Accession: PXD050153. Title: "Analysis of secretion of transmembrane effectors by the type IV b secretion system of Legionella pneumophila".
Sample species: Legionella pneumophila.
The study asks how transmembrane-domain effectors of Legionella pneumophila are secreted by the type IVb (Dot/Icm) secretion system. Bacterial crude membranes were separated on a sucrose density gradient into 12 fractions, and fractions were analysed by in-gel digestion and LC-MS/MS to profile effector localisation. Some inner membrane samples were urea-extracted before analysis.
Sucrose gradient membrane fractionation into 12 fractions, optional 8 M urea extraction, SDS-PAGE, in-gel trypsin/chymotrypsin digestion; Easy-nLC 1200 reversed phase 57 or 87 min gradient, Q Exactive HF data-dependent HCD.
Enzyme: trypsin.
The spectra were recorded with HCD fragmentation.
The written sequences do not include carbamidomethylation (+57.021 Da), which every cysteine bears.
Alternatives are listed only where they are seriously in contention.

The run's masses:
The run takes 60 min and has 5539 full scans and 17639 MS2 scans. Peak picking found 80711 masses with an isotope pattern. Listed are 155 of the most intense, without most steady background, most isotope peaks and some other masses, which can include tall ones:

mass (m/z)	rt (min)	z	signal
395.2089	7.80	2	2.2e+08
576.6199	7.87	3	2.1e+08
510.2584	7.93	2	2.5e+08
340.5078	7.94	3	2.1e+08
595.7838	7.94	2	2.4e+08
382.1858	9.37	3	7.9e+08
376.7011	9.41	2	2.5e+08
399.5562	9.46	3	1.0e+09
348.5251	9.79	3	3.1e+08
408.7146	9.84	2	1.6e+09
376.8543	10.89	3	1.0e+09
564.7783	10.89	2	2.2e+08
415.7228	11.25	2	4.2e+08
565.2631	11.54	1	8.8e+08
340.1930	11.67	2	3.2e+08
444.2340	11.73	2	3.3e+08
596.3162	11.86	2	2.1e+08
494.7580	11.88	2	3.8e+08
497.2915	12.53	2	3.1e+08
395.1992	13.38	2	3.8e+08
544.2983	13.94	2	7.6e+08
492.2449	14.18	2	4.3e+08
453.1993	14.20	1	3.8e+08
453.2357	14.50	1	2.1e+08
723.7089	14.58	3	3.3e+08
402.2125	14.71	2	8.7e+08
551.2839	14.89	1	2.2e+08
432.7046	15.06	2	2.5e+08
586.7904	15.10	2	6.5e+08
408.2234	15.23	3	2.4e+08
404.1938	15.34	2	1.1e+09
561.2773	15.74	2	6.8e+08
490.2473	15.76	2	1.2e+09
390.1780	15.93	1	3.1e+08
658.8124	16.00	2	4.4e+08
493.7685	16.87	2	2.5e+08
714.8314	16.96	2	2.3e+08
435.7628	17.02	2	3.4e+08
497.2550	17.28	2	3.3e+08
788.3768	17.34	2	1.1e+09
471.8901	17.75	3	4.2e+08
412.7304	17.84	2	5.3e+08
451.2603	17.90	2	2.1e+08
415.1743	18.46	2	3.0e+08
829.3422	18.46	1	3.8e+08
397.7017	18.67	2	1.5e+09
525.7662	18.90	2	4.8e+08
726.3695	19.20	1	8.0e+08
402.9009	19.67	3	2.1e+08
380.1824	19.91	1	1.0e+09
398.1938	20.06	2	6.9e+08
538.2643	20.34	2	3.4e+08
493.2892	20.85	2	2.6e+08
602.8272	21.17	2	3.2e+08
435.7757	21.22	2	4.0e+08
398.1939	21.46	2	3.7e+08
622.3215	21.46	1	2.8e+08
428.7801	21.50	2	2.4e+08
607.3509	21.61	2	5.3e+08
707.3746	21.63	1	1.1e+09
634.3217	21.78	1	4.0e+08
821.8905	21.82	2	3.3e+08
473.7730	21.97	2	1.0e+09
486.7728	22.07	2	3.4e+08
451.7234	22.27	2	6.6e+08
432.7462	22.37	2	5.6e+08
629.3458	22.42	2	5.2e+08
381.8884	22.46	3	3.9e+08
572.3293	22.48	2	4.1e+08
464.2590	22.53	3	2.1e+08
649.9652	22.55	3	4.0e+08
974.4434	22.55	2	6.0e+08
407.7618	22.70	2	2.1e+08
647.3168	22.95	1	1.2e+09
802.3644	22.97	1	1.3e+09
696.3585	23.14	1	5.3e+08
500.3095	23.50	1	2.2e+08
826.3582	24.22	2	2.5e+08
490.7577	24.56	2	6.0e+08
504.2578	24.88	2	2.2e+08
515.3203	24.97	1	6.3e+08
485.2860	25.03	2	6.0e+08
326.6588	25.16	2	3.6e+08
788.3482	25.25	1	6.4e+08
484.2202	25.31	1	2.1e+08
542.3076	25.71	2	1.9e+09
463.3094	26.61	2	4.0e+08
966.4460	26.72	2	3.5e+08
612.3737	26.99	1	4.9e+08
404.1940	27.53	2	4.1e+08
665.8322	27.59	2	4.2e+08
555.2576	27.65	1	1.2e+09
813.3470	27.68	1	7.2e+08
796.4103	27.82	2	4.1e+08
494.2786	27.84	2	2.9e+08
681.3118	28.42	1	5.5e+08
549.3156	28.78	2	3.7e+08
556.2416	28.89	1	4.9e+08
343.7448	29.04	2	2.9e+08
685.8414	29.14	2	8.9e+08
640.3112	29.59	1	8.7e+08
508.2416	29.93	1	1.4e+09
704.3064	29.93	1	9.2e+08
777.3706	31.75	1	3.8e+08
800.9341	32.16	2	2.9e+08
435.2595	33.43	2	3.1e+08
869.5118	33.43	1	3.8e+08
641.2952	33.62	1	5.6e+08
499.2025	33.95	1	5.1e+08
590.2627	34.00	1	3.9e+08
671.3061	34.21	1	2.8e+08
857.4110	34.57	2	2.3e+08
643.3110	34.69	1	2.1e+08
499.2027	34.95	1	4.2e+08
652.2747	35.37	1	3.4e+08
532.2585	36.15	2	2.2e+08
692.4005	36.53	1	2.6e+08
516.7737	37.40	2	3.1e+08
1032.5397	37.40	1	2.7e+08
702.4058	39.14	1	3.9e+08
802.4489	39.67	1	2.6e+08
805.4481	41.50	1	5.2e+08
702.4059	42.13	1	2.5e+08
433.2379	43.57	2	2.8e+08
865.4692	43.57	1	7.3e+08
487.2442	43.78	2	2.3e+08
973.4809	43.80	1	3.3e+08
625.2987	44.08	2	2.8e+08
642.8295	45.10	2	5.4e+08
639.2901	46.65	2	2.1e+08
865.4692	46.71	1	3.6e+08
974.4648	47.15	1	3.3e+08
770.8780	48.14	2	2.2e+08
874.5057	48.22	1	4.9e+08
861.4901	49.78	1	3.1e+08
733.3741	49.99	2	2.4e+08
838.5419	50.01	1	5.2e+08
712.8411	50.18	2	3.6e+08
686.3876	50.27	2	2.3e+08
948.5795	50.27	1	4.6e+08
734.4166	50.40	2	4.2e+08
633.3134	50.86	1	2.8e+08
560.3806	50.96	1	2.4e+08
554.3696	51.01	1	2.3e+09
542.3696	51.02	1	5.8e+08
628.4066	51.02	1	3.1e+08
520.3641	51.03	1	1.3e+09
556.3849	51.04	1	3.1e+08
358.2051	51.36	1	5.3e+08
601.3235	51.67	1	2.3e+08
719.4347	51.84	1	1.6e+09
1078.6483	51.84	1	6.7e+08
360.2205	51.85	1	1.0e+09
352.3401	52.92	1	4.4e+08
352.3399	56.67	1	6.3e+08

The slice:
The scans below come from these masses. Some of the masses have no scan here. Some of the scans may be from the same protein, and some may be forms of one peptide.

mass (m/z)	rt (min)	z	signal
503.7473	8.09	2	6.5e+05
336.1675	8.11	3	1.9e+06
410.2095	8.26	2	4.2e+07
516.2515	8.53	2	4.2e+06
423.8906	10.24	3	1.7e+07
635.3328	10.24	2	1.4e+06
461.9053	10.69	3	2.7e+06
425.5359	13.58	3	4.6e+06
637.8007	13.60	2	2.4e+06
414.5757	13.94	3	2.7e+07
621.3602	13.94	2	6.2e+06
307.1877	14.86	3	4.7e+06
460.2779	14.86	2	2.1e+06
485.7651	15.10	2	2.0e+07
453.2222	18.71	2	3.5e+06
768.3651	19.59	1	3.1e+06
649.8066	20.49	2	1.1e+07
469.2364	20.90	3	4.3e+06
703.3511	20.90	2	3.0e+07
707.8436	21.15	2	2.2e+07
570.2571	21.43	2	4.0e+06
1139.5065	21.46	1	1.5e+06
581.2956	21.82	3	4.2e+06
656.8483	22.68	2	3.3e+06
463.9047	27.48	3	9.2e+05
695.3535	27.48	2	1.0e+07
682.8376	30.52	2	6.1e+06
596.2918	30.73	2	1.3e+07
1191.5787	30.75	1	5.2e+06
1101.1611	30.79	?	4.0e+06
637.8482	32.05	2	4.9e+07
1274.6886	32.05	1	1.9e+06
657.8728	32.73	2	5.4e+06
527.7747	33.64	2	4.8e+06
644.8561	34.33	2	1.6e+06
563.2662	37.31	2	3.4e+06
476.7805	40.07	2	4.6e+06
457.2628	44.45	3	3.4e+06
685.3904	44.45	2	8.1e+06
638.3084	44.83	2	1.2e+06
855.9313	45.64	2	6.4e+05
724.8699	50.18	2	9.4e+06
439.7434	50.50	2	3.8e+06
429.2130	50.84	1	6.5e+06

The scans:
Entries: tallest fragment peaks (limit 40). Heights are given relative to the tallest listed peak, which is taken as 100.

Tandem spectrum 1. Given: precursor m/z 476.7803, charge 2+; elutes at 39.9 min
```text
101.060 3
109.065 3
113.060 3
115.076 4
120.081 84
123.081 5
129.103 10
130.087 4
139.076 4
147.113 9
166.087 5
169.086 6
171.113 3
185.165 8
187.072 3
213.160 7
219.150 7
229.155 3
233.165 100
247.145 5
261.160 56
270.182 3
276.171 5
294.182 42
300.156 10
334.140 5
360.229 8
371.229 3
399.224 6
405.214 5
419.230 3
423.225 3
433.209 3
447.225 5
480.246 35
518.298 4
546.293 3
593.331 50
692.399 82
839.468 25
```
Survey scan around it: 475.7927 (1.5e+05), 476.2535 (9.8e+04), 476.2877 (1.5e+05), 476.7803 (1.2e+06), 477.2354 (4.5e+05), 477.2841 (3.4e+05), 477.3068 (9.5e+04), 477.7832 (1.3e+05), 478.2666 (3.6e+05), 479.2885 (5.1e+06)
Ions assigned:
* 233.17 = a2
* 120.08 = imm. F
* 692.40 = y6
* 261.16 = b2
* 593.33 = y5
* 294.18 = y2
* 480.25 = y4
* 839.47 = y7
* 300.16 = internal LGE
* 129.10 = y1-H2O
* 147.11 = y1
* 185.17 = internal VL-CO
* 360.23 = b3
* 219.15 = internal FV-CO
* 213.16 = internal VL
* 399.22 = internal VLGE
* 405.21 = y3-H2O
* 276.17 = y2-H2O
* 447.23 = internal LGEF
* 334.14 = internal GEF
* 247.15 = internal FV
* 130.09 = y1-NH3
* 423.23 = y3
* 187.07 = internal GE
* 270.18 = internal VLG
* 171.11 = internal LG
Top hit: LFVLGEFK
Conf.: confident, 99%

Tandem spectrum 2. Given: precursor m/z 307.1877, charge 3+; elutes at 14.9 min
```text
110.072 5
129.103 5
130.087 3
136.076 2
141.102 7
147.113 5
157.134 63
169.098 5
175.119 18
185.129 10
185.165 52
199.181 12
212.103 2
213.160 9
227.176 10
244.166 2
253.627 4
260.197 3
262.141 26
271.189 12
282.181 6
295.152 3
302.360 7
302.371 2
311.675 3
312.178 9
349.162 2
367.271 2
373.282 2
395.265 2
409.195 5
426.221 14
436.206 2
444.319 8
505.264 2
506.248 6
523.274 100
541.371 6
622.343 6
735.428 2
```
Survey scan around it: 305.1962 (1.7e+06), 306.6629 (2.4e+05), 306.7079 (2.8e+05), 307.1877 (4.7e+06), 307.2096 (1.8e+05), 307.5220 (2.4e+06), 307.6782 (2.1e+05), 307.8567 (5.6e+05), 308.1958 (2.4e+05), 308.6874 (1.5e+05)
Ions assigned:
* 523.27 = y4
* 157.13 = a2
* 185.17 = internal LV-CO
* 262.14 = y4²⁺
* 175.12 = y1
* 426.22 = y3
* 199.18 = internal LL-CO
* 185.13 = b2
* 227.18 = internal LL
* 213.16 = internal LV
* 312.18 = y2
* 622.34 = y5
* 506.25 = y4-NH3
* 409.20 = y3-NH3
* 110.07 = imm. H
* 253.63 = y4-NH3²⁺
* 311.68 = y5²⁺
* 295.15 = y2-NH3
* 212.10 = internal PN
* 349.16 = internal PNH
* 505.26 = y4-H2O
* 735.43 = y6
Top hit: ALLVPNHR
Conf.: confident, 99%

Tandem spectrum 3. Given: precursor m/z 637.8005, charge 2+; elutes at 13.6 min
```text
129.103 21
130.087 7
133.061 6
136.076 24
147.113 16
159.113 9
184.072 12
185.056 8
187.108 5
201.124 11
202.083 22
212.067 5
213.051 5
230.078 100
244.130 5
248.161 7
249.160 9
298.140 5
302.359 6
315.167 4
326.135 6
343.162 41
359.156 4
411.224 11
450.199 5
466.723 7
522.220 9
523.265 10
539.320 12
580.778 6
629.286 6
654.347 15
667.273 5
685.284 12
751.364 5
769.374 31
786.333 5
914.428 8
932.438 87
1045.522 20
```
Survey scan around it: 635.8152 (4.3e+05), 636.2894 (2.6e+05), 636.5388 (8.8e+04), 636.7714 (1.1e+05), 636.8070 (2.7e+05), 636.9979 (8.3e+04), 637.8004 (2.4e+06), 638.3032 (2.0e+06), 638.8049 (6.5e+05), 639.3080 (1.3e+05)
Ions assigned:
* 230.08 = b2
* 932.44 = y7
* 343.16 = b3
* 769.37 = y6
* 136.08 = imm. Y
* 202.08 = a2
* 129.10 = y1-H2O
* 1045.52 = y8
* 147.11 = y1
* 654.35 = y5
* 539.32 = y4
* 411.22 = y3
* 523.27 = y8²⁺
* 522.22 = internal YDDK
* 914.43 = y7-H2O
* 248.16 = y2
* 130.09 = y1-NH3
* 466.72 = y7²⁺
* 326.14 = b3-NH3
* 580.78 = y9²⁺
* 629.29 = prec-NH3²⁺
* 212.07 = b2-H2O
* 244.13 = internal DK
* 751.36 = y6-H2O
* 213.05 = b2-NH3
* 315.17 = a3
* 359.16 = internal DDK
Top hit: NDIYDDKYTK
Conf.: confident, 99%

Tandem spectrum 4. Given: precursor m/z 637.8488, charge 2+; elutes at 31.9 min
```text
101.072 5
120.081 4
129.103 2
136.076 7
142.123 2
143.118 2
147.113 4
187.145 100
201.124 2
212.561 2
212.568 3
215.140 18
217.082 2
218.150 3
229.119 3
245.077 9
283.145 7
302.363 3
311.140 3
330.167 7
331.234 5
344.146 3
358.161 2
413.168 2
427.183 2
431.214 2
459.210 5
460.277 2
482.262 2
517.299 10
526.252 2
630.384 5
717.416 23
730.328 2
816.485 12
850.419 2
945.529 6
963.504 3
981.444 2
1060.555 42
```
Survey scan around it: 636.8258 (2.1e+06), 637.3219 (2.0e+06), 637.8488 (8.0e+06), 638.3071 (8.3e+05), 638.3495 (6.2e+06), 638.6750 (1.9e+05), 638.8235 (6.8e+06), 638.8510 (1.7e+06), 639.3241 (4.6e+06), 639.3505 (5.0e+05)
Ions assigned:
* 187.15 = a2
* 1060.56 = y10
* 717.42 = y7
* 215.14 = b2
* 816.49 = y8
* 517.30 = y5
* 245.08 = internal DE
* 330.17 = b3
* 945.53 = y9
* 331.23 = y3
* 630.38 = y6
* 459.21 = b4
* 147.11 = y1
* 218.15 = y2
* 344.15 = internal DEV
* 229.12 = internal ID
* 460.28 = y4
* 129.10 = y1-H2O
* 201.12 = y2-NH3
* 217.08 = internal DE-CO
* 358.16 = internal IDE
* 431.21 = a4
Top hit: TIDEVSLGELAK
Conf.: confident, 99%

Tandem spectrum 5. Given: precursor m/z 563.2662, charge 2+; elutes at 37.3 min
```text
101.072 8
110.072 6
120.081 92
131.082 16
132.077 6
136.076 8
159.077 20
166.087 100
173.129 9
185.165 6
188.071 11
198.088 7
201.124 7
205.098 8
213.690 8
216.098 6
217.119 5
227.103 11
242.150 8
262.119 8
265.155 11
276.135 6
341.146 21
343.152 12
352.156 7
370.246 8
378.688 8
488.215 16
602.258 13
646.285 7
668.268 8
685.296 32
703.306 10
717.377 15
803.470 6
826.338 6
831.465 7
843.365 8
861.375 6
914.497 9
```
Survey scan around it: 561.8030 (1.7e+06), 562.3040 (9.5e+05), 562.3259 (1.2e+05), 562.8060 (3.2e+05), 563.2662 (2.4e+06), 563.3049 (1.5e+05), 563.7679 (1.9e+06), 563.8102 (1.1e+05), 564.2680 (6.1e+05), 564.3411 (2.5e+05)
Ions assigned:
* 166.09 = y1
* 120.08 = imm. F
* 341.15 = internal PEN
* 159.08 = b2
* 131.08 = a2
* 488.22 = internal PENF
* 602.26 = internal PENFN
* 265.16 = y2
* 227.10 = internal PE
* 703.31 = internal PENFNT
* 173.13 = internal TV-CO
* 843.37 = b8-H2O
* 262.12 = internal NF
* 198.09 = internal NT-H2O
* 201.12 = internal TV
* 646.29 = b6
* 216.10 = internal NT
* 861.38 = b8
Top hit: ASPENFNTVF
Conf.: likely, 75%

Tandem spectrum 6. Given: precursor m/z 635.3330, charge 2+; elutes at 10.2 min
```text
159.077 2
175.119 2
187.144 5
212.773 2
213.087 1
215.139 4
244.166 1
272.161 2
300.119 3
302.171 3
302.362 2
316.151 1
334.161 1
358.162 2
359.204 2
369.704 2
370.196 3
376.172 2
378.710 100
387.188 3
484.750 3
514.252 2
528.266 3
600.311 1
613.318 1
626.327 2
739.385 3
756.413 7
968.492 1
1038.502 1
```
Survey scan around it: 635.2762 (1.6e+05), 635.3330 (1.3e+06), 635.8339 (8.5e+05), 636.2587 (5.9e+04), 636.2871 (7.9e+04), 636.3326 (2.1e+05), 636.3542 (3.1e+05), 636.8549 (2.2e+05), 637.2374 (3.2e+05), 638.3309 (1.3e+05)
Ions assigned:
* 378.71 = y7²⁺
* 756.41 = y7
* 187.14 = a2
* 215.14 = b2
* 528.27 = y10²⁺
* 739.39 = y7-NH3
* 370.20 = y7-NH3²⁺
* 302.17 = b3
* 484.75 = y9²⁺
* 300.12 = internal SPD
* 359.20 = y3
* 514.25 = b5
* 175.12 = y1
* 369.70 = y7-H2O²⁺
* 626.33 = prec-H2O²⁺
* 968.49 = y9
* 213.09 = internal PD
* 1038.50 = y10-NH3
Top hit: TLSPDPGSRPSR
Conf.: probable, 90%

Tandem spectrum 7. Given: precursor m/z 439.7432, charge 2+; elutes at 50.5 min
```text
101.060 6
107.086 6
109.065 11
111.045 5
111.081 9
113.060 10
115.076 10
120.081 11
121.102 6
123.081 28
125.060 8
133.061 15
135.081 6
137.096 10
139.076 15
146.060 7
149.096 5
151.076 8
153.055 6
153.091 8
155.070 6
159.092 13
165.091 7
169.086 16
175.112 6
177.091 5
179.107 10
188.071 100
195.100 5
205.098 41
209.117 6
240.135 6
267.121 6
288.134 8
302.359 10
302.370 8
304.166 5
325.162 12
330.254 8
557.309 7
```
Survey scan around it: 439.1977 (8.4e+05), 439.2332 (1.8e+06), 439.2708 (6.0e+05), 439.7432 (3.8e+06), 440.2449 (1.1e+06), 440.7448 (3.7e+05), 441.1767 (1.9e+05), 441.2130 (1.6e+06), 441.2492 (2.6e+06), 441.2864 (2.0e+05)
Ions assigned: no assignments
Top hit: unassigned

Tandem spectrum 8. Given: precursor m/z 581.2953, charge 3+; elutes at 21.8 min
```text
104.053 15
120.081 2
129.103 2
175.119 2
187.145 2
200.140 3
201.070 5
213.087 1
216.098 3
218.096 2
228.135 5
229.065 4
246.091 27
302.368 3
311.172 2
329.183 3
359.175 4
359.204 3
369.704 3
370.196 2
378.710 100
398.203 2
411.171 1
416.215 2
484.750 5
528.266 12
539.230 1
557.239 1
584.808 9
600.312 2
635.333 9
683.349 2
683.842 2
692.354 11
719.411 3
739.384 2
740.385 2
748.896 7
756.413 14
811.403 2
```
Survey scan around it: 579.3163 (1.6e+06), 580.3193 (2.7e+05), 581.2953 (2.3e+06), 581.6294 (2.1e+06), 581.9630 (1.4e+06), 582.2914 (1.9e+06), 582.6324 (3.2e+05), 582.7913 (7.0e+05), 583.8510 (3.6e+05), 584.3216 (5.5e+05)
Relative to scan 6, this peptide measures about 472.21 Da heavier. The peaks in common include that scan's y1, y3, y7, y7²⁺, y9²⁺ and y10²⁺.
Ions assigned:
* 378.71 = y7²⁺
* 246.09 = b2
* 104.05 = imm. M
* 756.41 = y7
* 528.27 = y10²⁺
* 692.35 = y13²⁺
* 635.33 = y12²⁺
* 584.81 = y11²⁺
* 748.90 = y14²⁺
* 484.75 = y9²⁺
* 228.14 = internal NL
* 359.18 = b3
* 229.07 = b2-NH3
* 200.14 = internal NL-CO
* 216.10 = internal NT
* 329.18 = internal LNT
* 369.70 = y7-H2O²⁺
* 359.20 = y3
* 740.39 = y14-NH3²⁺
* 683.84 = y13-NH3²⁺
* 683.35 = y13-H2O²⁺
* 416.22 = internal NTLS
* 370.20 = y7-NH3²⁺
* 218.10 = a2
* 311.17 = internal LNT-H2O
* 739.38 = y7-NH3
* 175.12 = y1
* 213.09 = internal PD
* 557.24 = b5-NH3
Top hit: MNLNTLSPDPGSRPSR
Conf.: confident, 99%

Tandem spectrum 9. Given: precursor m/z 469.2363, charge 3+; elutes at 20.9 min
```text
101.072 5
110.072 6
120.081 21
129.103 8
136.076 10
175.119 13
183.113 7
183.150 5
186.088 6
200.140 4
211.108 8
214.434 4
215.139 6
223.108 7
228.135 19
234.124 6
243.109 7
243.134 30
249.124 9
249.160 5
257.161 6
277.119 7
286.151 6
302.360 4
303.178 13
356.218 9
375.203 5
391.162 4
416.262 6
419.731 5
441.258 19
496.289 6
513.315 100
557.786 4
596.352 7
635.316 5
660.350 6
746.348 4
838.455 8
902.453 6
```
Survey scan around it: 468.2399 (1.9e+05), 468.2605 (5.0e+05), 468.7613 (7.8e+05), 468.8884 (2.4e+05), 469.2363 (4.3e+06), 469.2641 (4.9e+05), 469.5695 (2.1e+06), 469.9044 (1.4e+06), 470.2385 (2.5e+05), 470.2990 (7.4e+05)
Ions assigned:
* 513.32 = y4
* 120.08 = imm. F
* 228.14 = b2
* 175.12 = y1
* 303.18 = y2
* 249.12 = internal FE-CO
* 211.11 = b2-NH3
* 838.46 = y8-CH4SO
* 596.35 = y5-CH4SO
* 243.11 = internal GGQ
* 277.12 = internal FE
* 902.45 = y8
* 286.15 = y2-NH3
* 257.16 = y4²⁺
* 416.26 = y3
* 496.29 = y4-NH3
* 186.09 = internal GQ
* 660.35 = y5
* 101.07 = imm. Q
* 375.20 = b3
* 746.35 = b7
* 200.14 = a2
* 391.16 = internal NFE
Top hit: INFEGGQM(+15.99)PIQR
Conf.: confident, 99%

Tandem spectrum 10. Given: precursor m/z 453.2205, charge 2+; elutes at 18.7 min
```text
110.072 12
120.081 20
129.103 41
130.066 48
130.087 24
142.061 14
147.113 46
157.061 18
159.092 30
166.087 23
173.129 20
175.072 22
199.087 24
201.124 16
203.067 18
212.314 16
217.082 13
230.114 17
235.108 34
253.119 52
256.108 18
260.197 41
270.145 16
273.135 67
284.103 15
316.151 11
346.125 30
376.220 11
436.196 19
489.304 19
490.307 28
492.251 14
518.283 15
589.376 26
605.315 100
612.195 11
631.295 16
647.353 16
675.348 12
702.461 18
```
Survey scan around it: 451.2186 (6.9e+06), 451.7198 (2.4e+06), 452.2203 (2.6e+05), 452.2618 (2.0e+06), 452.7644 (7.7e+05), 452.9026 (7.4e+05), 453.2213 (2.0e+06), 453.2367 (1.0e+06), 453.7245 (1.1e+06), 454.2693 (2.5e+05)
Ions assigned:
* 605.32 = y5
* 273.14 = a2
* 147.11 = y1
* 129.10 = y1-H2O
* 260.20 = y2
* 346.13 = internal SEE
* 159.09 = imm. W
* 130.09 = y1-NH3
* 518.28 = y4
* 284.10 = b2-NH3
Top hit: NWSEEIK
Conf.: probable, 90%

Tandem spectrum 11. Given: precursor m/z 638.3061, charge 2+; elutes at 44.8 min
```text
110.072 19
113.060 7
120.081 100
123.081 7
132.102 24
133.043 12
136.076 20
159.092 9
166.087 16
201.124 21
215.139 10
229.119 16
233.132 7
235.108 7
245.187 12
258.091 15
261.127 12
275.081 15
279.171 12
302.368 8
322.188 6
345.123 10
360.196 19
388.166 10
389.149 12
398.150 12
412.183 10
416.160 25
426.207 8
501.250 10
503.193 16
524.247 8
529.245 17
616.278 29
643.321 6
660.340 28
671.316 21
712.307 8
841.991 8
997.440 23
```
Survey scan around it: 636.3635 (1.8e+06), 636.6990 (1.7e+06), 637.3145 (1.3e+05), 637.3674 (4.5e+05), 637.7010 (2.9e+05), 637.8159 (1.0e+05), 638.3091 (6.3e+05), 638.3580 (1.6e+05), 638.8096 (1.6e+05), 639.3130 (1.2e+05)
Ions assigned:
* 120.08 = imm. F
* 132.10 = y1
* 997.44 = b9
* 671.32 = b6
* 110.07 = imm. H
* 279.17 = y2
* 524.25 = b5
* 643.32 = a6
Top hit: DGLTHFPNDFL
Conf.: likely, 80%

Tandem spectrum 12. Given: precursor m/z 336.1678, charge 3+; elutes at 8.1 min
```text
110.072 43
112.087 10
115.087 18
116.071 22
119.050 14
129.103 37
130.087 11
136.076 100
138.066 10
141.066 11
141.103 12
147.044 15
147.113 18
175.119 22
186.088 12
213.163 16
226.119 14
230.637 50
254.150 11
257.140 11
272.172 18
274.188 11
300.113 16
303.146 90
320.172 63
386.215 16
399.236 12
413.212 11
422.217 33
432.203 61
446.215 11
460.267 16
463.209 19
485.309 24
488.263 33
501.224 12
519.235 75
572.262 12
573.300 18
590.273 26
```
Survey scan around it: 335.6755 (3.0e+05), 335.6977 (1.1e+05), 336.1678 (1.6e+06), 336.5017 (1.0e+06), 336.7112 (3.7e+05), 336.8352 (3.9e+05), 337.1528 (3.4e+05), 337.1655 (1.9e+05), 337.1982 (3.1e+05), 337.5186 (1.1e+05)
Ions assigned:
* 136.08 = imm. Y
* 303.15 = b2-NH3
* 519.24 = y4
* 320.17 = b2
* 432.20 = y3
* 488.26 = b4
* 422.22 = y7²⁺
* 590.27 = y5
* 116.07 = y1
* 272.17 = y2
* 460.27 = a4
* 572.26 = y5-H2O
* 501.22 = y4-H2O
* 413.21 = y7-H2O²⁺
* 446.22 = b7²⁺
* 112.09 = imm. R-NH3
Top hit: YRPASCRP
Conf.: confident, 99%

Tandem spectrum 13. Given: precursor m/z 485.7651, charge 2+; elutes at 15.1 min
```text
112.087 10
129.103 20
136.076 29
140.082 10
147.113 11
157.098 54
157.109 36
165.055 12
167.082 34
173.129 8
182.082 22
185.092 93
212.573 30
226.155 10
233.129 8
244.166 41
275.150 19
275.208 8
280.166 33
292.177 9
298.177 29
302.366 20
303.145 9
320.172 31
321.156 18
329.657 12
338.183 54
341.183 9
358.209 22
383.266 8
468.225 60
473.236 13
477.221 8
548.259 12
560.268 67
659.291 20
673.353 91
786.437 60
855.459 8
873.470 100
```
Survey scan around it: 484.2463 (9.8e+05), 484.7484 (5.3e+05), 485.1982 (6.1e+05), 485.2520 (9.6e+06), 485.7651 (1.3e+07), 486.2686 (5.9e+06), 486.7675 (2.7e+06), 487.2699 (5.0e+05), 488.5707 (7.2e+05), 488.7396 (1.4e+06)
Ions assigned:
* 873.47 = y8
* 185.09 = b2
* 673.35 = y6
* 560.27 = y5
* 786.44 = y7
* 157.10 = a2
* 244.17 = y2
* 167.08 = b2-H2O
* 280.17 = b3-H2O
* 298.18 = b3
* 358.21 = y3
* 129.10 = y1-H2O
* 473.24 = y4
* 147.11 = y1
* 226.16 = y2-H2O
* 341.18 = y3-NH3
* 855.46 = y8-H2O
Top hit: PSIISDNPK
Conf.: confident, 99%

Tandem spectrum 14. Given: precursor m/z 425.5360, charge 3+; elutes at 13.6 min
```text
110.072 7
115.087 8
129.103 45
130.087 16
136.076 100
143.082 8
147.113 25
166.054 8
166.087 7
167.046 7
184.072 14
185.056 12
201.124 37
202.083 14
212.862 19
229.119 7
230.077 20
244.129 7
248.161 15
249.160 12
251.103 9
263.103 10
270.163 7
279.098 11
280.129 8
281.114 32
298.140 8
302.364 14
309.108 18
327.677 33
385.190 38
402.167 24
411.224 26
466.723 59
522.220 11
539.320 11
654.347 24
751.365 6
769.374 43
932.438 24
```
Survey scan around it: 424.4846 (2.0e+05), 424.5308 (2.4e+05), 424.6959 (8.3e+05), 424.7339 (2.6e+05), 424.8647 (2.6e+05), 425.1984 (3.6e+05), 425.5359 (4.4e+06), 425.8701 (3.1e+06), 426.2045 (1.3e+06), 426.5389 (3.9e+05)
The same neutral mass as scan 3, at another charge and at about the same time. Shared peaks include that scan's y1, y2, y3, y4, y5, y6, y7 and y7²⁺.
Ions assigned:
* 136.08 = imm. Y
* 466.72 = y7²⁺
* 129.10 = y1-H2O
* 769.37 = y6
* 385.19 = y6²⁺
* 201.12 = internal DI-CO
* 327.68 = y5²⁺
* 411.22 = y3
* 147.11 = y1
* 932.44 = y7
* 654.35 = y5
* 230.08 = b2
* 130.09 = y1-NH3
* 248.16 = y2
* 202.08 = a2
* 539.32 = y4
* 279.10 = internal YD
* 522.22 = internal YDDK
* 251.10 = internal YD-CO
* 229.12 = internal DI
* 270.16 = y4²⁺
* 244.13 = internal DK
* 751.37 = y6-H2O
Top hit: NDIYDDKYTK
Conf.: confident, 99%

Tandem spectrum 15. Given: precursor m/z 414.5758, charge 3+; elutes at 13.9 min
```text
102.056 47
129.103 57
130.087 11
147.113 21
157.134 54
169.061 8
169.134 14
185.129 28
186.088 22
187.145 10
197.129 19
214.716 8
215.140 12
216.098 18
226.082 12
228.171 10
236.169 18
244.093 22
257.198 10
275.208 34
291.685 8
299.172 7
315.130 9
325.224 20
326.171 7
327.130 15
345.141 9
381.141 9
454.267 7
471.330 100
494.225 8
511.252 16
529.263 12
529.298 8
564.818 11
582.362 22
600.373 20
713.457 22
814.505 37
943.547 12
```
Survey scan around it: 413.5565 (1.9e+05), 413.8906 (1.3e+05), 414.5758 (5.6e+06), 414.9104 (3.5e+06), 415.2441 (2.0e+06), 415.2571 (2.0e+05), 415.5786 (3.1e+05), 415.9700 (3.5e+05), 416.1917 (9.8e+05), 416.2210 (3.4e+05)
Ions assigned:
* 471.33 = y4
* 129.10 = y1-H2O
* 157.13 = a2
* 102.06 = imm. E
* 814.51 = y7
* 275.21 = y2
* 185.13 = b2
* 582.36 = y5-H2O
* 186.09 = internal AN
* 713.46 = y6
* 244.09 = internal NE
* 147.11 = y1
* 600.37 = y5
* 325.22 = internal PVK
* 197.13 = internal PV
* 236.17 = y4²⁺
* 216.10 = internal NE-CO
* 511.25 = b5-H2O
* 327.13 = internal NET-H2O
* 169.13 = internal PV-CO
* 226.08 = internal NE-H2O
* 529.26 = b5
* 943.55 = y8
* 215.14 = internal TL
* 130.09 = y1-NH3
* 564.82 = y10²⁺
* 228.17 = internal VK
* 257.20 = y2-H2O
* 187.15 = internal TL-CO
* 315.13 = internal ANE
* 345.14 = internal NET
* 291.69 = y5-H2O²⁺
* 529.30 = y9²⁺
* 326.17 = internal EPV
* 454.27 = internal EPVK
* 299.17 = b3
Top hit: LANETLEPVKK
Conf.: confident, 99%

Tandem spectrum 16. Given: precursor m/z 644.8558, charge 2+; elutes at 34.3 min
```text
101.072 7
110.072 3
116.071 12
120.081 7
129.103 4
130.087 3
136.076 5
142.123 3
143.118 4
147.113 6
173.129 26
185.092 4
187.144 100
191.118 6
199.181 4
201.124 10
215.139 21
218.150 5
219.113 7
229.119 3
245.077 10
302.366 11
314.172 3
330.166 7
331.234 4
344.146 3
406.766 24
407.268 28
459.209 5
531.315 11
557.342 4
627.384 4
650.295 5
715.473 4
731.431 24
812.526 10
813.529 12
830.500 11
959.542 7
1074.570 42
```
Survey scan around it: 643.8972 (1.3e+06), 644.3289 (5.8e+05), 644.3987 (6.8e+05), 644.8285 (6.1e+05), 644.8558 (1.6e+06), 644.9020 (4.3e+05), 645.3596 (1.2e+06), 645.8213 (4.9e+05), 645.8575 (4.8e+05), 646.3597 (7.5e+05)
Compared with scan 4, the neutral mass is about 14.01 Da heavier. Shared peaks include scan 4's b2, b3, b4, y1, y2 and y3. Moved by the same mass: scan 4's y5 to 531.32, y7 to 731.43, y8 to 830.50, y9 to 959.54, y10 to 1074.57.
Ions assigned:
* 187.14 = a2
* 1074.57 = y10
* 731.43 = y7
* 215.14 = b2
* 531.32 = y5
* 830.50 = y8
* 245.08 = internal DE
* 201.12 = y2-NH3
* 959.54 = y9
* 330.17 = b3
* 147.11 = y1
* 218.15 = y2
* 459.21 = b4
* 129.10 = y1-H2O
* 331.23 = y3
* 344.15 = internal DEV
* 314.17 = internal LGE(+14.02)
* 229.12 = internal ID
* 130.09 = y1-NH3
Top hit: TIDEVSLGE(+14.02)LAK
Conf.: probable, 90%

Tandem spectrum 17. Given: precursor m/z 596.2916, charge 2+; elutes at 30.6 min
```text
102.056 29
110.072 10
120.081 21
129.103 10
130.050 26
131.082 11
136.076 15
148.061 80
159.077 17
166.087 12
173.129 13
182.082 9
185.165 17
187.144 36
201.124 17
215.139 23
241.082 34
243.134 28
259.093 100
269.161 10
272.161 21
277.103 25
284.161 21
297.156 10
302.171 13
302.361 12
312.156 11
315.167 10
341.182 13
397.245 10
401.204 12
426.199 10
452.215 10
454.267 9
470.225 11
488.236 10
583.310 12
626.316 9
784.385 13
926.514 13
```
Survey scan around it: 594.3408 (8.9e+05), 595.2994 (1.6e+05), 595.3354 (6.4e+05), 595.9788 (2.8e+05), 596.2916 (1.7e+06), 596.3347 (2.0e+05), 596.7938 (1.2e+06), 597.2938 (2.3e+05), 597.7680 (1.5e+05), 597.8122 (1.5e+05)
Ions assigned:
* 259.09 = y2-H2O
* 148.06 = y1
* 102.06 = imm. E
* 243.13 = internal IE
* 130.05 = y1-H2O
* 277.10 = y2
* 215.14 = internal IE-CO
* 272.16 = b3
* 159.08 = b2
* 201.12 = internal SL
* 784.39 = b9-H2O
* 173.13 = internal SL-CO
* 401.20 = b4
* 583.31 = b6-H2O
* 470.23 = b5-H2O
* 131.08 = a2
* 315.17 = internal SLGG
* 488.24 = b5
Top hit: SAIESLGGSIEE
Conf.: probable, 95%

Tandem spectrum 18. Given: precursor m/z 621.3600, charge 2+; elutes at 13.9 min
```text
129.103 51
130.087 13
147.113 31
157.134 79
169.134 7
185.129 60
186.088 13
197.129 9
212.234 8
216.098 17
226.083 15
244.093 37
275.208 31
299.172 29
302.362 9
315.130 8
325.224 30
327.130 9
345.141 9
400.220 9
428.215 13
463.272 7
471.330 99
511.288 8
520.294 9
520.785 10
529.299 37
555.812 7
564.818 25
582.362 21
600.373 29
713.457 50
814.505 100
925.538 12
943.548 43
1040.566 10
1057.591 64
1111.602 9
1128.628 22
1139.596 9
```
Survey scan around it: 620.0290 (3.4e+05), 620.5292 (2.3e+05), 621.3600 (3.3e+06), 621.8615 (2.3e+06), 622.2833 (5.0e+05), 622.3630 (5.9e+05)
The same neutral mass as scan 15, in a different charge state and at about the same time. Recurring here: that scan's y2, y4, y5, y6, y7, y8, y9²⁺ and y10²⁺.
Ions assigned:
* 814.51 = y7
* 471.33 = y4
* 157.13 = a2
* 1057.59 = y9
* 185.13 = b2
* 129.10 = y1-H2O
* 713.46 = y6
* 943.55 = y8
* 529.30 = y9²⁺
* 244.09 = internal NE
* 275.21 = y2
* 147.11 = y1
* 325.22 = internal PVK
* 600.37 = y5
* 299.17 = b3
* 564.82 = y10²⁺
* 1128.63 = y10
* 582.36 = y5-H2O
* 216.10 = internal NE-CO
* 226.08 = internal NE-H2O
* 186.09 = internal AN
* 428.22 = b4
* 130.09 = y1-NH3
* 925.54 = y8-H2O
* 1040.57 = y9-NH3
* 520.79 = y9-NH3²⁺
* 345.14 = internal NET
* 327.13 = internal NET-H2O
* 197.13 = internal PV
* 1111.60 = y10-NH3
* 520.29 = y9-H2O²⁺
* 400.22 = a4
* 315.13 = internal ANE
* 169.13 = internal PV-CO
* 463.27 = y8-H2O²⁺
* 555.81 = y10-H2O²⁺
Top hit: LANETLEPVKK
Conf.: confident, 99%

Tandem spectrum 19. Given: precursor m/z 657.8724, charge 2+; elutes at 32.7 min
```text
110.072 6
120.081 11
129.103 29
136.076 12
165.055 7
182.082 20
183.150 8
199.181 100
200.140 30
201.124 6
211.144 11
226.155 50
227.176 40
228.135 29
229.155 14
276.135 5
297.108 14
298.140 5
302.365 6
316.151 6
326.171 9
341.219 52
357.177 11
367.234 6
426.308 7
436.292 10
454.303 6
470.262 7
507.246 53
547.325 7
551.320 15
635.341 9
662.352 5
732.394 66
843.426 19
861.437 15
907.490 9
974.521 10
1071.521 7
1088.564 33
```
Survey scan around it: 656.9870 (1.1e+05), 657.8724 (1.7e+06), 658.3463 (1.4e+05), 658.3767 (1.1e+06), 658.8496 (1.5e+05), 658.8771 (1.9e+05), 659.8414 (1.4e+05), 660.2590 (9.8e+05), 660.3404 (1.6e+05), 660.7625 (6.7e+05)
Ions assigned:
* 199.18 = a2
* 732.39 = y6
* 507.25 = y4
* 341.22 = b3
* 226.16 = internal PK
* 227.18 = b2
* 1088.56 = y9
* 200.14 = internal IN-CO
* 228.14 = internal IN
* 182.08 = y1
* 843.43 = y7-H2O
* 551.32 = internal PKPID
* 861.44 = y7
* 297.11 = y2
* 136.08 = imm. Y
* 357.18 = internal NIE
* 211.14 = internal PI
* 436.29 = b4-H2O
* 974.52 = y8
* 326.17 = internal PID
* 635.34 = y5
* 183.15 = internal PI-CO
* 470.26 = internal INIE
* 426.31 = a4
* 454.30 = b4
Top hit: IINIEPKPIDY
Conf.: confident, 99%

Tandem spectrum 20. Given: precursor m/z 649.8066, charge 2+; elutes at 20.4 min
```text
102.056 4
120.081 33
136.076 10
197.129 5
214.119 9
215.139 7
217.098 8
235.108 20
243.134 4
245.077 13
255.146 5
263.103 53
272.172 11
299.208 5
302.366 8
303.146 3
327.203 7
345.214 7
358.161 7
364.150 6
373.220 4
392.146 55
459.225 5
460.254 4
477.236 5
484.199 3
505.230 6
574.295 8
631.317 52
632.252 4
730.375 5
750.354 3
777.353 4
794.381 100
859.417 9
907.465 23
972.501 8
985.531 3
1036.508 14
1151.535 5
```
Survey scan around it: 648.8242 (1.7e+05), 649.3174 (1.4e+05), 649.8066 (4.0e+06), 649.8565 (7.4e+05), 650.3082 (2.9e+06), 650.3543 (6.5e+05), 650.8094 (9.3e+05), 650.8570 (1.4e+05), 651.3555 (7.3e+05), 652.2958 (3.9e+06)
Ions assigned:
* 794.38 = y7
* 392.15 = b3
* 263.10 = b2
* 631.32 = y6
* 120.08 = imm. F
* 907.47 = y8
* 235.11 = a2
* 1036.51 = y9
* 245.08 = internal DE
* 272.17 = y2
* 136.08 = imm. Y
* 574.30 = y5
* 215.14 = internal EI-CO
* 358.16 = internal DEI
* 505.23 = b4
* 364.15 = a3
* 1151.54 = y10
* 255.15 = y2-NH3
* 477.24 = a4
* 777.35 = y7-NH3
* 243.13 = internal EI
* 373.22 = y3
* 460.25 = y4
* 102.06 = imm. E
Top hit: FDEIYGNSTPR
Conf.: confident, 99%

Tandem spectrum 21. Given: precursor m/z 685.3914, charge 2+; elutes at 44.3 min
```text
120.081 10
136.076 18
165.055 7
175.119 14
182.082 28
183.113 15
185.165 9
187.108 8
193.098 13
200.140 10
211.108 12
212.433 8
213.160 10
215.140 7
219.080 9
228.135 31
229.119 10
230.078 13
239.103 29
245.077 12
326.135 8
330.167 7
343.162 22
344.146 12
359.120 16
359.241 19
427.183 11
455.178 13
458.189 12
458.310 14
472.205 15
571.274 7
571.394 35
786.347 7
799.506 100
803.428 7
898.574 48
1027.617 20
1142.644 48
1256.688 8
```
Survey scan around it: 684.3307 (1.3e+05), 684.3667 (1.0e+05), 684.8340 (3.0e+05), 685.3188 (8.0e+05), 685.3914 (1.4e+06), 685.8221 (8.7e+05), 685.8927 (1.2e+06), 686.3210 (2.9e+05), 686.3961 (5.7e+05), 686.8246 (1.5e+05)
Ions assigned:
* 799.51 = y7
* 898.57 = y8
* 1142.64 = y10
* 571.39 = y5
* 228.14 = b2
* 343.16 = b3
* 1027.62 = y9
* 359.24 = y3
* 359.12 = internal NDE
* 472.21 = b4
* 175.12 = y1
* 458.31 = y4
* 230.08 = internal ND
* 455.18 = b4-NH3
* 211.11 = b2-NH3
* 458.19 = internal NDEV
* 344.15 = internal DEV
* 245.08 = internal DE
* 229.12 = internal EV
* 200.14 = a2
* 213.16 = internal VI
* 185.17 = internal VI-CO
* 1256.69 = y11
* 326.14 = b3-NH3
* 571.27 = b5
Top hit: LNDEVIDLVALR
Conf.: confident, 99%

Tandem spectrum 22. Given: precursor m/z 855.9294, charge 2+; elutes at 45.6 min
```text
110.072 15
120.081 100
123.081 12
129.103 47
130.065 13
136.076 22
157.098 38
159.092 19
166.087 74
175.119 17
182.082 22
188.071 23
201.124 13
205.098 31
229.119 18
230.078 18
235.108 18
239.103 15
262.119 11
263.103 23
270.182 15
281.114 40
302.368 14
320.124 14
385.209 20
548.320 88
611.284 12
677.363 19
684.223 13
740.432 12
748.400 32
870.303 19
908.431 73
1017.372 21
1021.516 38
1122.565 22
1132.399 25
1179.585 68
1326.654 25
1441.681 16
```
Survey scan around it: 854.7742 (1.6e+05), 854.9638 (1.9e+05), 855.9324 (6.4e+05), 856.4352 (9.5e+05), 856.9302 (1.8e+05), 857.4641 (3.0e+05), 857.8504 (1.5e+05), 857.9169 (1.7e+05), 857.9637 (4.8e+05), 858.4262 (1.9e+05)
Ions assigned:
* 120.08 = imm. F
* 548.32 = y4
* 908.43 = y7
* 1179.59 = y10
* 129.10 = a2
* 157.10 = b2
* 1021.52 = y8
* 748.40 = y6
* 205.10 = internal FG
* 1326.65 = y11
* 263.10 = internal DF
* 1122.57 = y9
* 136.08 = imm. Y
* 385.21 = b4
* 677.36 = y5
* 229.12 = internal LD
* 235.11 = internal DF-CO
* 175.12 = y1
* 1441.68 = y12
* 270.18 = b3
* 320.12 = internal DFG
* 201.12 = internal LD-CO
Top hit: GVLDFGTLCAEPLYR
Conf.: confident, 99%

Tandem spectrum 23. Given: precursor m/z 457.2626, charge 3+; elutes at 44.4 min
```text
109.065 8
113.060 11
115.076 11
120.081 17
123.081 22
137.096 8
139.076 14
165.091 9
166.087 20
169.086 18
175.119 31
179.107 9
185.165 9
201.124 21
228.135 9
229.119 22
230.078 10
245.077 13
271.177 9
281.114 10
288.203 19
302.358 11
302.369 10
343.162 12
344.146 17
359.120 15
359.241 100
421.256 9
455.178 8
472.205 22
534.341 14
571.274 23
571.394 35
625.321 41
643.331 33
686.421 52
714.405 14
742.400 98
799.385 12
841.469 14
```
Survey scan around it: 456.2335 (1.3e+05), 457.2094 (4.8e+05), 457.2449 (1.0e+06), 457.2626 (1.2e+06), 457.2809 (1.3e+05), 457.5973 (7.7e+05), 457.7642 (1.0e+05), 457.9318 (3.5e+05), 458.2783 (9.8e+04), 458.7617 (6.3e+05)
The same neutral mass as scan 21, in a different charge state and at about the same time. Recurring here: that scan's b2, b3, b4, b5, y1, y3 and y5.
Ions assigned:
* 359.24 = y3
* 686.42 = y6
* 571.39 = y5
* 175.12 = y1
* 571.27 = b5
* 472.21 = b4
* 288.20 = y2
* 344.15 = internal DEV
* 359.12 = internal NDE
* 799.39 = b7
* 343.16 = b3
* 228.14 = b2
* 271.18 = y2-NH3
* 455.18 = b4-NH3
Top hit: LNDEVIDLVALR
Conf.: confident, 99%

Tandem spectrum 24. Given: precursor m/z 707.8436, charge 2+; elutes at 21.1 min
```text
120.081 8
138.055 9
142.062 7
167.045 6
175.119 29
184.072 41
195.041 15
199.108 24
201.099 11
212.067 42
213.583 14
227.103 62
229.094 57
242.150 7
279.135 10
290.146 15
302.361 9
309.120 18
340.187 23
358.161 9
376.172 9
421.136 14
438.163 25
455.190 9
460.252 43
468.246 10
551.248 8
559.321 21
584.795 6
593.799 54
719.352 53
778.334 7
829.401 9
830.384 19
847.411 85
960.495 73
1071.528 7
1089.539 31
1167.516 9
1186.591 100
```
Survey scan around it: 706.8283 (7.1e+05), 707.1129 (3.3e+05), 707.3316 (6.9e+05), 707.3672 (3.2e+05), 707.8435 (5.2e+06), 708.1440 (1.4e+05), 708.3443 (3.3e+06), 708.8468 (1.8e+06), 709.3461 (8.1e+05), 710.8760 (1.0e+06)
Ions assigned:
* 1186.59 = y10
* 847.41 = y7
* 960.50 = y8
* 227.10 = internal PE
* 229.09 = b2
* 593.80 = y10²⁺
* 719.35 = y6
* 460.25 = y4
* 212.07 = b2-NH3
* 1089.54 = y9
* 175.12 = y1
* 438.16 = b4-NH3
* 199.11 = internal PE-CO
* 340.19 = internal PEI
* 559.32 = y5
* 830.38 = y7-NH3
* 309.12 = b3-NH3
* 290.15 = y2
* 201.10 = a2
* 468.25 = internal PEIQ
* 829.40 = y7-H2O
* 455.19 = b4
* 551.25 = b5-NH3
* 1071.53 = y9-H2O
* 242.15 = internal IQ
* 584.80 = y10-H2O²⁺
Top hit: NNPEIQCVGIDR
Conf.: confident, 99%

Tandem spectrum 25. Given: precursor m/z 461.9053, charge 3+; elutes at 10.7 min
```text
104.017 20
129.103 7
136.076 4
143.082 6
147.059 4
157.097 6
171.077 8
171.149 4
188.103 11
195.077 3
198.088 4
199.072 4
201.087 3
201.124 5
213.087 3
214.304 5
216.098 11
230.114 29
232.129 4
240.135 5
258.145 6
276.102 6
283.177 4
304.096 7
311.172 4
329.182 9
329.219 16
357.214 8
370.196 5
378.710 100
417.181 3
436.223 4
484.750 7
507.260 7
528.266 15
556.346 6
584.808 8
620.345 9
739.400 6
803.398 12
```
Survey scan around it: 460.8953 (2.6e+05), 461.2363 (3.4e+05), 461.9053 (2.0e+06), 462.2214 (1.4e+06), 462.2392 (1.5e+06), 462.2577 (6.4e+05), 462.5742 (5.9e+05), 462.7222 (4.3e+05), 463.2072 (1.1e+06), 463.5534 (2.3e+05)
Relative to scan 6, this peptide measures about 114.04 Da heavier. The peaks in common include that scan's y7²⁺, y9²⁺ and y10²⁺. Moved by the same mass: scan 6's b2 to 329.18 (b3 here).
Ions assigned:
* 378.71 = y7²⁺
* 528.27 = y10²⁺
* 216.10 = b2
* 188.10 = a2
* 329.18 = b3
* 584.81 = y11²⁺
* 484.75 = y9²⁺
* 201.12 = internal LS
* 370.20 = y7-NH3²⁺
* 436.22 = y8²⁺
* 199.07 = b2-NH3
* 311.17 = b3-H2O
* 198.09 = b2-H2O
* 213.09 = internal PD
Top hit: NTLSPDPGSRPSR
Conf.: probable, 90%

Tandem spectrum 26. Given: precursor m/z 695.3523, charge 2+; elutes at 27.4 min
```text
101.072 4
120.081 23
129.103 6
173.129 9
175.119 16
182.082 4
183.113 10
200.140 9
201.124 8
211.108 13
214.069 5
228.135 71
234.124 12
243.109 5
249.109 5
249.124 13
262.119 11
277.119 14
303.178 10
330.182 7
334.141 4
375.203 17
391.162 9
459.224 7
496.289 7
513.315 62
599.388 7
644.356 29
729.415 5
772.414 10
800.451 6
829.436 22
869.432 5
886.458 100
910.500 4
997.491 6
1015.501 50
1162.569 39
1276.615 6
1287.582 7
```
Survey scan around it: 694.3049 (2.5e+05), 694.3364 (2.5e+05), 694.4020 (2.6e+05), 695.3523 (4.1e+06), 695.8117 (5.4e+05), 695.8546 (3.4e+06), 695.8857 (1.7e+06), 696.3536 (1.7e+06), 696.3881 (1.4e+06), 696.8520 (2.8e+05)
Against scan 9, the neutral mass is about 16.00 Da lighter. Recurring here: scan 9's b2, b3, y1, y2 and y4. Moved by the same mass: that scan's y5 to 644.36, y8 to 886.46.
Ions assigned:
* 886.46 = y8
* 228.14 = b2
* 513.32 = y4
* 1015.50 = y9
* 1162.57 = y10
* 644.36 = y5
* 120.08 = imm. F
* 829.44 = y7
* 375.20 = b3
* 175.12 = y1
* 277.12 = internal FE
* 249.12 = internal FE-CO
* 211.11 = b2-NH3
* 234.12 = internal NF-CO
* 262.12 = internal NF
* 772.41 = y6
* 303.18 = y2
* 200.14 = a2
* 391.16 = internal NFE
* 496.29 = y4-NH3
* 1276.62 = y11
* 997.49 = y9-H2O
* 869.43 = y8-NH3
* 243.11 = internal GGQ
* 101.07 = imm. Q
* 334.14 = internal FEG
Top hit: INFEGGQMPIQR
Conf.: confident, 99%

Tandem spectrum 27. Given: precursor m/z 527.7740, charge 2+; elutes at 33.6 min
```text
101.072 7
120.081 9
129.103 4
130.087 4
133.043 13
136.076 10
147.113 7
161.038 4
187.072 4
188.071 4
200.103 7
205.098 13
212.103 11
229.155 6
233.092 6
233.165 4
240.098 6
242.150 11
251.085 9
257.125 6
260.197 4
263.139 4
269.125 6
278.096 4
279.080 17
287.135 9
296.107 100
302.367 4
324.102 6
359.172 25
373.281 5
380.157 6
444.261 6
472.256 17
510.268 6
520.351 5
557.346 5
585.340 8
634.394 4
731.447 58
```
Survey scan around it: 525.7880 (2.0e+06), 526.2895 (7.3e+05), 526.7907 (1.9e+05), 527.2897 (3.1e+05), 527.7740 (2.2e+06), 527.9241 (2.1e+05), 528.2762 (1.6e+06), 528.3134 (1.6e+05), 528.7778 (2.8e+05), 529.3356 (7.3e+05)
Ions assigned:
* 296.11 = a2
* 731.45 = y6
* 359.17 = internal PNF
* 472.26 = internal PNFL
* 133.04 = a1
* 212.10 = internal PN
* 136.08 = imm. Y
* 120.08 = imm. F
* 585.34 = internal PNFLL
* 147.11 = y1
* 324.10 = b2
* 520.35 = y4
* 373.28 = y3
* 129.10 = y1-H2O
* 634.39 = y5
* 260.20 = y2
* 130.09 = y1-NH3
Top hit: CYPNFLLK
Conf.: confident, 99%

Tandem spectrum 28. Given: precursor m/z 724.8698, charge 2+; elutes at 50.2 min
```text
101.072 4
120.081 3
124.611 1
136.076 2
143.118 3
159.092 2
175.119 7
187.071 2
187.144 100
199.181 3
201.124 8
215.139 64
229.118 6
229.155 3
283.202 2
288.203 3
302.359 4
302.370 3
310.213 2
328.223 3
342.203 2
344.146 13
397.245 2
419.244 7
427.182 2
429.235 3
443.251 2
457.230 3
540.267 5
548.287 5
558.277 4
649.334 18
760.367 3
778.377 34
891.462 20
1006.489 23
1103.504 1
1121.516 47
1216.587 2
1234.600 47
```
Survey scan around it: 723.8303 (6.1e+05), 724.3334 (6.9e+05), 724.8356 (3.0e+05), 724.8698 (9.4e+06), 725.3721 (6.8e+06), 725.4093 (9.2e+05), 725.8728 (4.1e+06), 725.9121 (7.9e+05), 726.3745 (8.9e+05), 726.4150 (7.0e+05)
Ions assigned:
* 187.14 = a2
* 215.14 = b2
* 1121.52 = y9
* 1234.60 = y10
* 778.38 = y6
* 1006.49 = y8
* 891.46 = y7
* 649.33 = y5
* 344.15 = internal LDD
* 201.12 = internal LD-CO
* 175.12 = y1
* 419.24 = y3
* 229.12 = internal LD
* 548.29 = y4
* 540.27 = b5-H2O
* 558.28 = b5
* 328.22 = b3
* 760.37 = y6-H2O
* 288.20 = y2
* 457.23 = internal LLDD
* 443.25 = b4
* 1216.59 = y10-H2O
* 310.21 = b3-H2O
* 342.20 = internal LLD
* 1103.50 = y9-H2O
Top hit: TLLDDIETEMLR
Conf.: confident, 99%

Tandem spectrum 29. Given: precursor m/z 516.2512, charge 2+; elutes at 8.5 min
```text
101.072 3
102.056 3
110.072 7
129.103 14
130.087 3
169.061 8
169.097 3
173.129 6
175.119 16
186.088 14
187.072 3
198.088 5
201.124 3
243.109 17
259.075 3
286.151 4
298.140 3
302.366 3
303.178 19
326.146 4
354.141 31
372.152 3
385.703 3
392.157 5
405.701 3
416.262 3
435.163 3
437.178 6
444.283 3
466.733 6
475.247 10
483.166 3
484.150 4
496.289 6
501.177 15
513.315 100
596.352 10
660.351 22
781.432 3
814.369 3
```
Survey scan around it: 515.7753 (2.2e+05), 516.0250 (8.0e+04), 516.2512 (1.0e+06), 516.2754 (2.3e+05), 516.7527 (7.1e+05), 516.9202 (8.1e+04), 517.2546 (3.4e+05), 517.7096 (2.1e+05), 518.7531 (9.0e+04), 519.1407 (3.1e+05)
Relative to scan 9, the neutral mass is about 374.20 Da lighter. The peaks in common include scan 9's y1, y2, y3, y4 and y5. Shifted by that mass: that scan's b7 to 372.15 (b4 here).
Ions assigned:
* 513.32 = y4
* 354.14 = b4-H2O
* 660.35 = y5
* 303.18 = y2
* 243.11 = internal GGQ
* 175.12 = y1
* 501.18 = b5-H2O
* 186.09 = internal GQ
* 596.35 = y5-CH4SO
* 169.06 = b2-H2O
* 496.29 = y4-NH3
* 286.15 = y2-NH3
* 416.26 = y3
* 102.06 = a1
* 101.07 = imm. Q
* 781.43 = y7-CH4SO
* 372.15 = b4
* 187.07 = b2
Top hit: EGGQM(+15.99)PIQR
Conf.: confident, 99%

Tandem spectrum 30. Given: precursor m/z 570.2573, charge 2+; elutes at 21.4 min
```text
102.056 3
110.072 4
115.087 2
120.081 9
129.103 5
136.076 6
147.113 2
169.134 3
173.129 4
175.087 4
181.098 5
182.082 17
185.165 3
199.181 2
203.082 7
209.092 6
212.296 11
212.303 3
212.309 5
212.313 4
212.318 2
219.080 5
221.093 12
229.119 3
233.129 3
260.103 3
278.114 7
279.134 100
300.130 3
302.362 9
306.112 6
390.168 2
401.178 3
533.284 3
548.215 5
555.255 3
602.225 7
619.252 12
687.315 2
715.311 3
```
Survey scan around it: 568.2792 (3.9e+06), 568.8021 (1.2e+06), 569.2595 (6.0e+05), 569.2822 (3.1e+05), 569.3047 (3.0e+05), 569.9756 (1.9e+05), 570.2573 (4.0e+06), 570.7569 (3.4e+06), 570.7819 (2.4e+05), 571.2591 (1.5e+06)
Ions assigned:
* 279.13 = y2
* 182.08 = y1
* 619.25 = b6
* 602.23 = b6-NH3
* 136.08 = imm. Y
* 219.08 = b2
* 548.22 = b5
* 300.13 = internal NNA
* 401.18 = internal ATNN
* 102.06 = imm. E
* 715.31 = b7-NH3
* 555.26 = b6-CH4SO
* 390.17 = y3-H2O
Top hit: M(+15.99)ATNNAIEPY
Conf.: confident, 99%

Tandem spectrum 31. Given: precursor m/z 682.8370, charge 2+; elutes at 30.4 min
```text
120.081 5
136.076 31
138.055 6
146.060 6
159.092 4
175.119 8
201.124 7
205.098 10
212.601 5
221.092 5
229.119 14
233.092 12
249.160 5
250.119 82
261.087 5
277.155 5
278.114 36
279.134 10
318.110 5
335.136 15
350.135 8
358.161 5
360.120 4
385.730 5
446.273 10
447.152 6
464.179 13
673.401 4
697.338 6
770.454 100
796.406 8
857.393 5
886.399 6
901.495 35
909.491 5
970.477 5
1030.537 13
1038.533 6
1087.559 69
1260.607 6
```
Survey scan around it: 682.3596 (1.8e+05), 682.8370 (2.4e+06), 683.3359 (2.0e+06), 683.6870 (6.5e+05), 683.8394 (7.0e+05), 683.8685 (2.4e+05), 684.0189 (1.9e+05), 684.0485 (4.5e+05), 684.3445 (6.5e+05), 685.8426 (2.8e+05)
Ions assigned:
* 770.45 = y7
* 250.12 = a2
* 1087.56 = y10
* 278.11 = b2
* 901.50 = y8
* 136.08 = imm. Y
* 335.14 = b3
* 1030.54 = y9
* 464.18 = b4
* 446.27 = y4
* 175.12 = y1
* 350.14 = internal YGE
* 201.12 = internal IS
* 447.15 = b4-NH3
* 385.73 = y7²⁺
* 318.11 = b3-NH3
* 221.09 = internal YG
* 261.09 = b2-NH3
* 673.40 = y6
Top hit: NYGEMPNISIAR
Conf.: confident, 99%

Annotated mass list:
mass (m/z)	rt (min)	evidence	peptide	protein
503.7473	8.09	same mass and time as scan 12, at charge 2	YRPASCRP	Prepilin-type N-terminal cleavage/methylation domain-containing protein (A0A2S6EYS0)
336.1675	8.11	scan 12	YRPASCRP	Prepilin-type N-terminal cleavage/methylation domain-containing protein (A0A2S6EYS0)
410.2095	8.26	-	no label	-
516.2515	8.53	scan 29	EGGQM(+15.99)PIQR	rplO
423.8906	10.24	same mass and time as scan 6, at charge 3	TLSPDPGSRPSR	rplO
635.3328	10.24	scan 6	TLSPDPGSRPSR	rplO
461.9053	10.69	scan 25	NTLSPDPGSRPSR	rplO
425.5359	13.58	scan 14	NDIYDDKYTK	Tetratricopeptide repeat domain 8 (Q5ZXG6)
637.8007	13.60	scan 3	NDIYDDKYTK	Tetratricopeptide repeat domain 8 (Q5ZXG6)
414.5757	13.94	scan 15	LANETLEPVKK	Tetratricopeptide repeat domain 8 (Q5ZXG6)
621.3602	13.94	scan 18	LANETLEPVKK	Tetratricopeptide repeat domain 8 (Q5ZXG6)
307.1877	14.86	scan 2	ALLVPNHR	Tetratricopeptide repeat domain 8 (Q5ZXG6)
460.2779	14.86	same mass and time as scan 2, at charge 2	ALLVPNHR	Tetratricopeptide repeat domain 8 (Q5ZXG6)
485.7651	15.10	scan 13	PSIISDNPK	Tetratricopeptide repeat domain 8 (Q5ZXG6)
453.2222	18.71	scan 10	NWSEEIK	Tetratricopeptide repeat domain 8 (Q5ZXG6)
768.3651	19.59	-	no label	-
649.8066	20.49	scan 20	FDEIYGNSTPR	Tetratricopeptide repeat domain 8 (Q5ZXG6)
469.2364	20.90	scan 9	INFEGGQM(+15.99)PIQR	rplO
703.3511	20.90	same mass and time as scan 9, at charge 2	INFEGGQM(+15.99)PIQR	rplO
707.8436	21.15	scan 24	NNPEIQCVGIDR	Tetratricopeptide repeat domain 8 (Q5ZXG6)
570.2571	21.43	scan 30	M(+15.99)ATNNAIEPY	Tetratricopeptide repeat domain 8 (Q5ZXG6)
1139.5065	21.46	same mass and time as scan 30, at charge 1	M(+15.99)ATNNAIEPY	Tetratricopeptide repeat domain 8 (Q5ZXG6)
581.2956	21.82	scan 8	MNLNTLSPDPGSRPSR	rplO
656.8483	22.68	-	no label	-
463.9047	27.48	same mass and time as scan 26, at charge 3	INFEGGQMPIQR	rplO
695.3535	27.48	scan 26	INFEGGQMPIQR	rplO
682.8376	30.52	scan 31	NYGEMPNISIAR	Tetratricopeptide repeat domain 8 (Q5ZXG6)
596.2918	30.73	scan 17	SAIESLGGSIEE	rplO
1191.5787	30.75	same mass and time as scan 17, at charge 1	SAIESLGGSIEE	rplO
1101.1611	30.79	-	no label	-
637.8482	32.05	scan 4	TIDEVSLGELAK	rplO
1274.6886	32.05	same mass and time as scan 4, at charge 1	TIDEVSLGELAK	rplO
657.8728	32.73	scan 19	IINIEPKPIDY	Tetratricopeptide repeat domain 8 (Q5ZXG6)
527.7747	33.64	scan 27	CYPNFLLK	Tetratricopeptide repeat domain 8 (Q5ZXG6)
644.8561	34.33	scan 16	TIDEVSLGE(+14.02)LAK	rplO
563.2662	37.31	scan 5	ASPENFNTVF (uncertain)	Tetratricopeptide repeat domain 8 (Q5ZXG6), if the peptide is right
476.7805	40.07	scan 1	LFVLGEFK	Tetratricopeptide repeat domain 8 (Q5ZXG6)
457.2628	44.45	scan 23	LNDEVIDLVALR	rplO
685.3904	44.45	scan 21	LNDEVIDLVALR	rplO
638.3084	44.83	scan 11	DGLTHFPNDFL (uncertain)	Tetratricopeptide repeat domain 8 (Q5ZXG6), if the peptide is right
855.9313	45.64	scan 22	GVLDFGTLCAEPLYR	Tetratricopeptide repeat domain 8 (Q5ZXG6)
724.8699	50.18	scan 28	TLLDDIETEMLR	Tetratricopeptide repeat domain 8 (Q5ZXG6)
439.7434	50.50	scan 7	no label	-
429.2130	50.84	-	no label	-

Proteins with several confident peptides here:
- Scans 1, 2, 3, 10, 13, 14, 15, 18, 19, 20, 22, 24, 27, 28, 30 and 31: 14 peptides of Tetratricopeptide repeat domain 8 (lpg0765, Q5ZXG6). These scans cover residues 2-17, 31-40, 57-68, 165-175, 242-249, 258-268, 317-327, 362-371, 415-429, 433-444, 476-483, 494-501 and 531-542 of its 598 residues. Scans 5 and 11 may belong here too.
- Scans 4, 6, 8, 9, 16, 17, 21, 23, 25, 26 and 29: 8 peptides of Large ribosomal subunit protein uL15 (rplO, Q5ZYM4). These scans cover residues 1-16, 48-59, 73-96 and 133-144 of its 144 residues.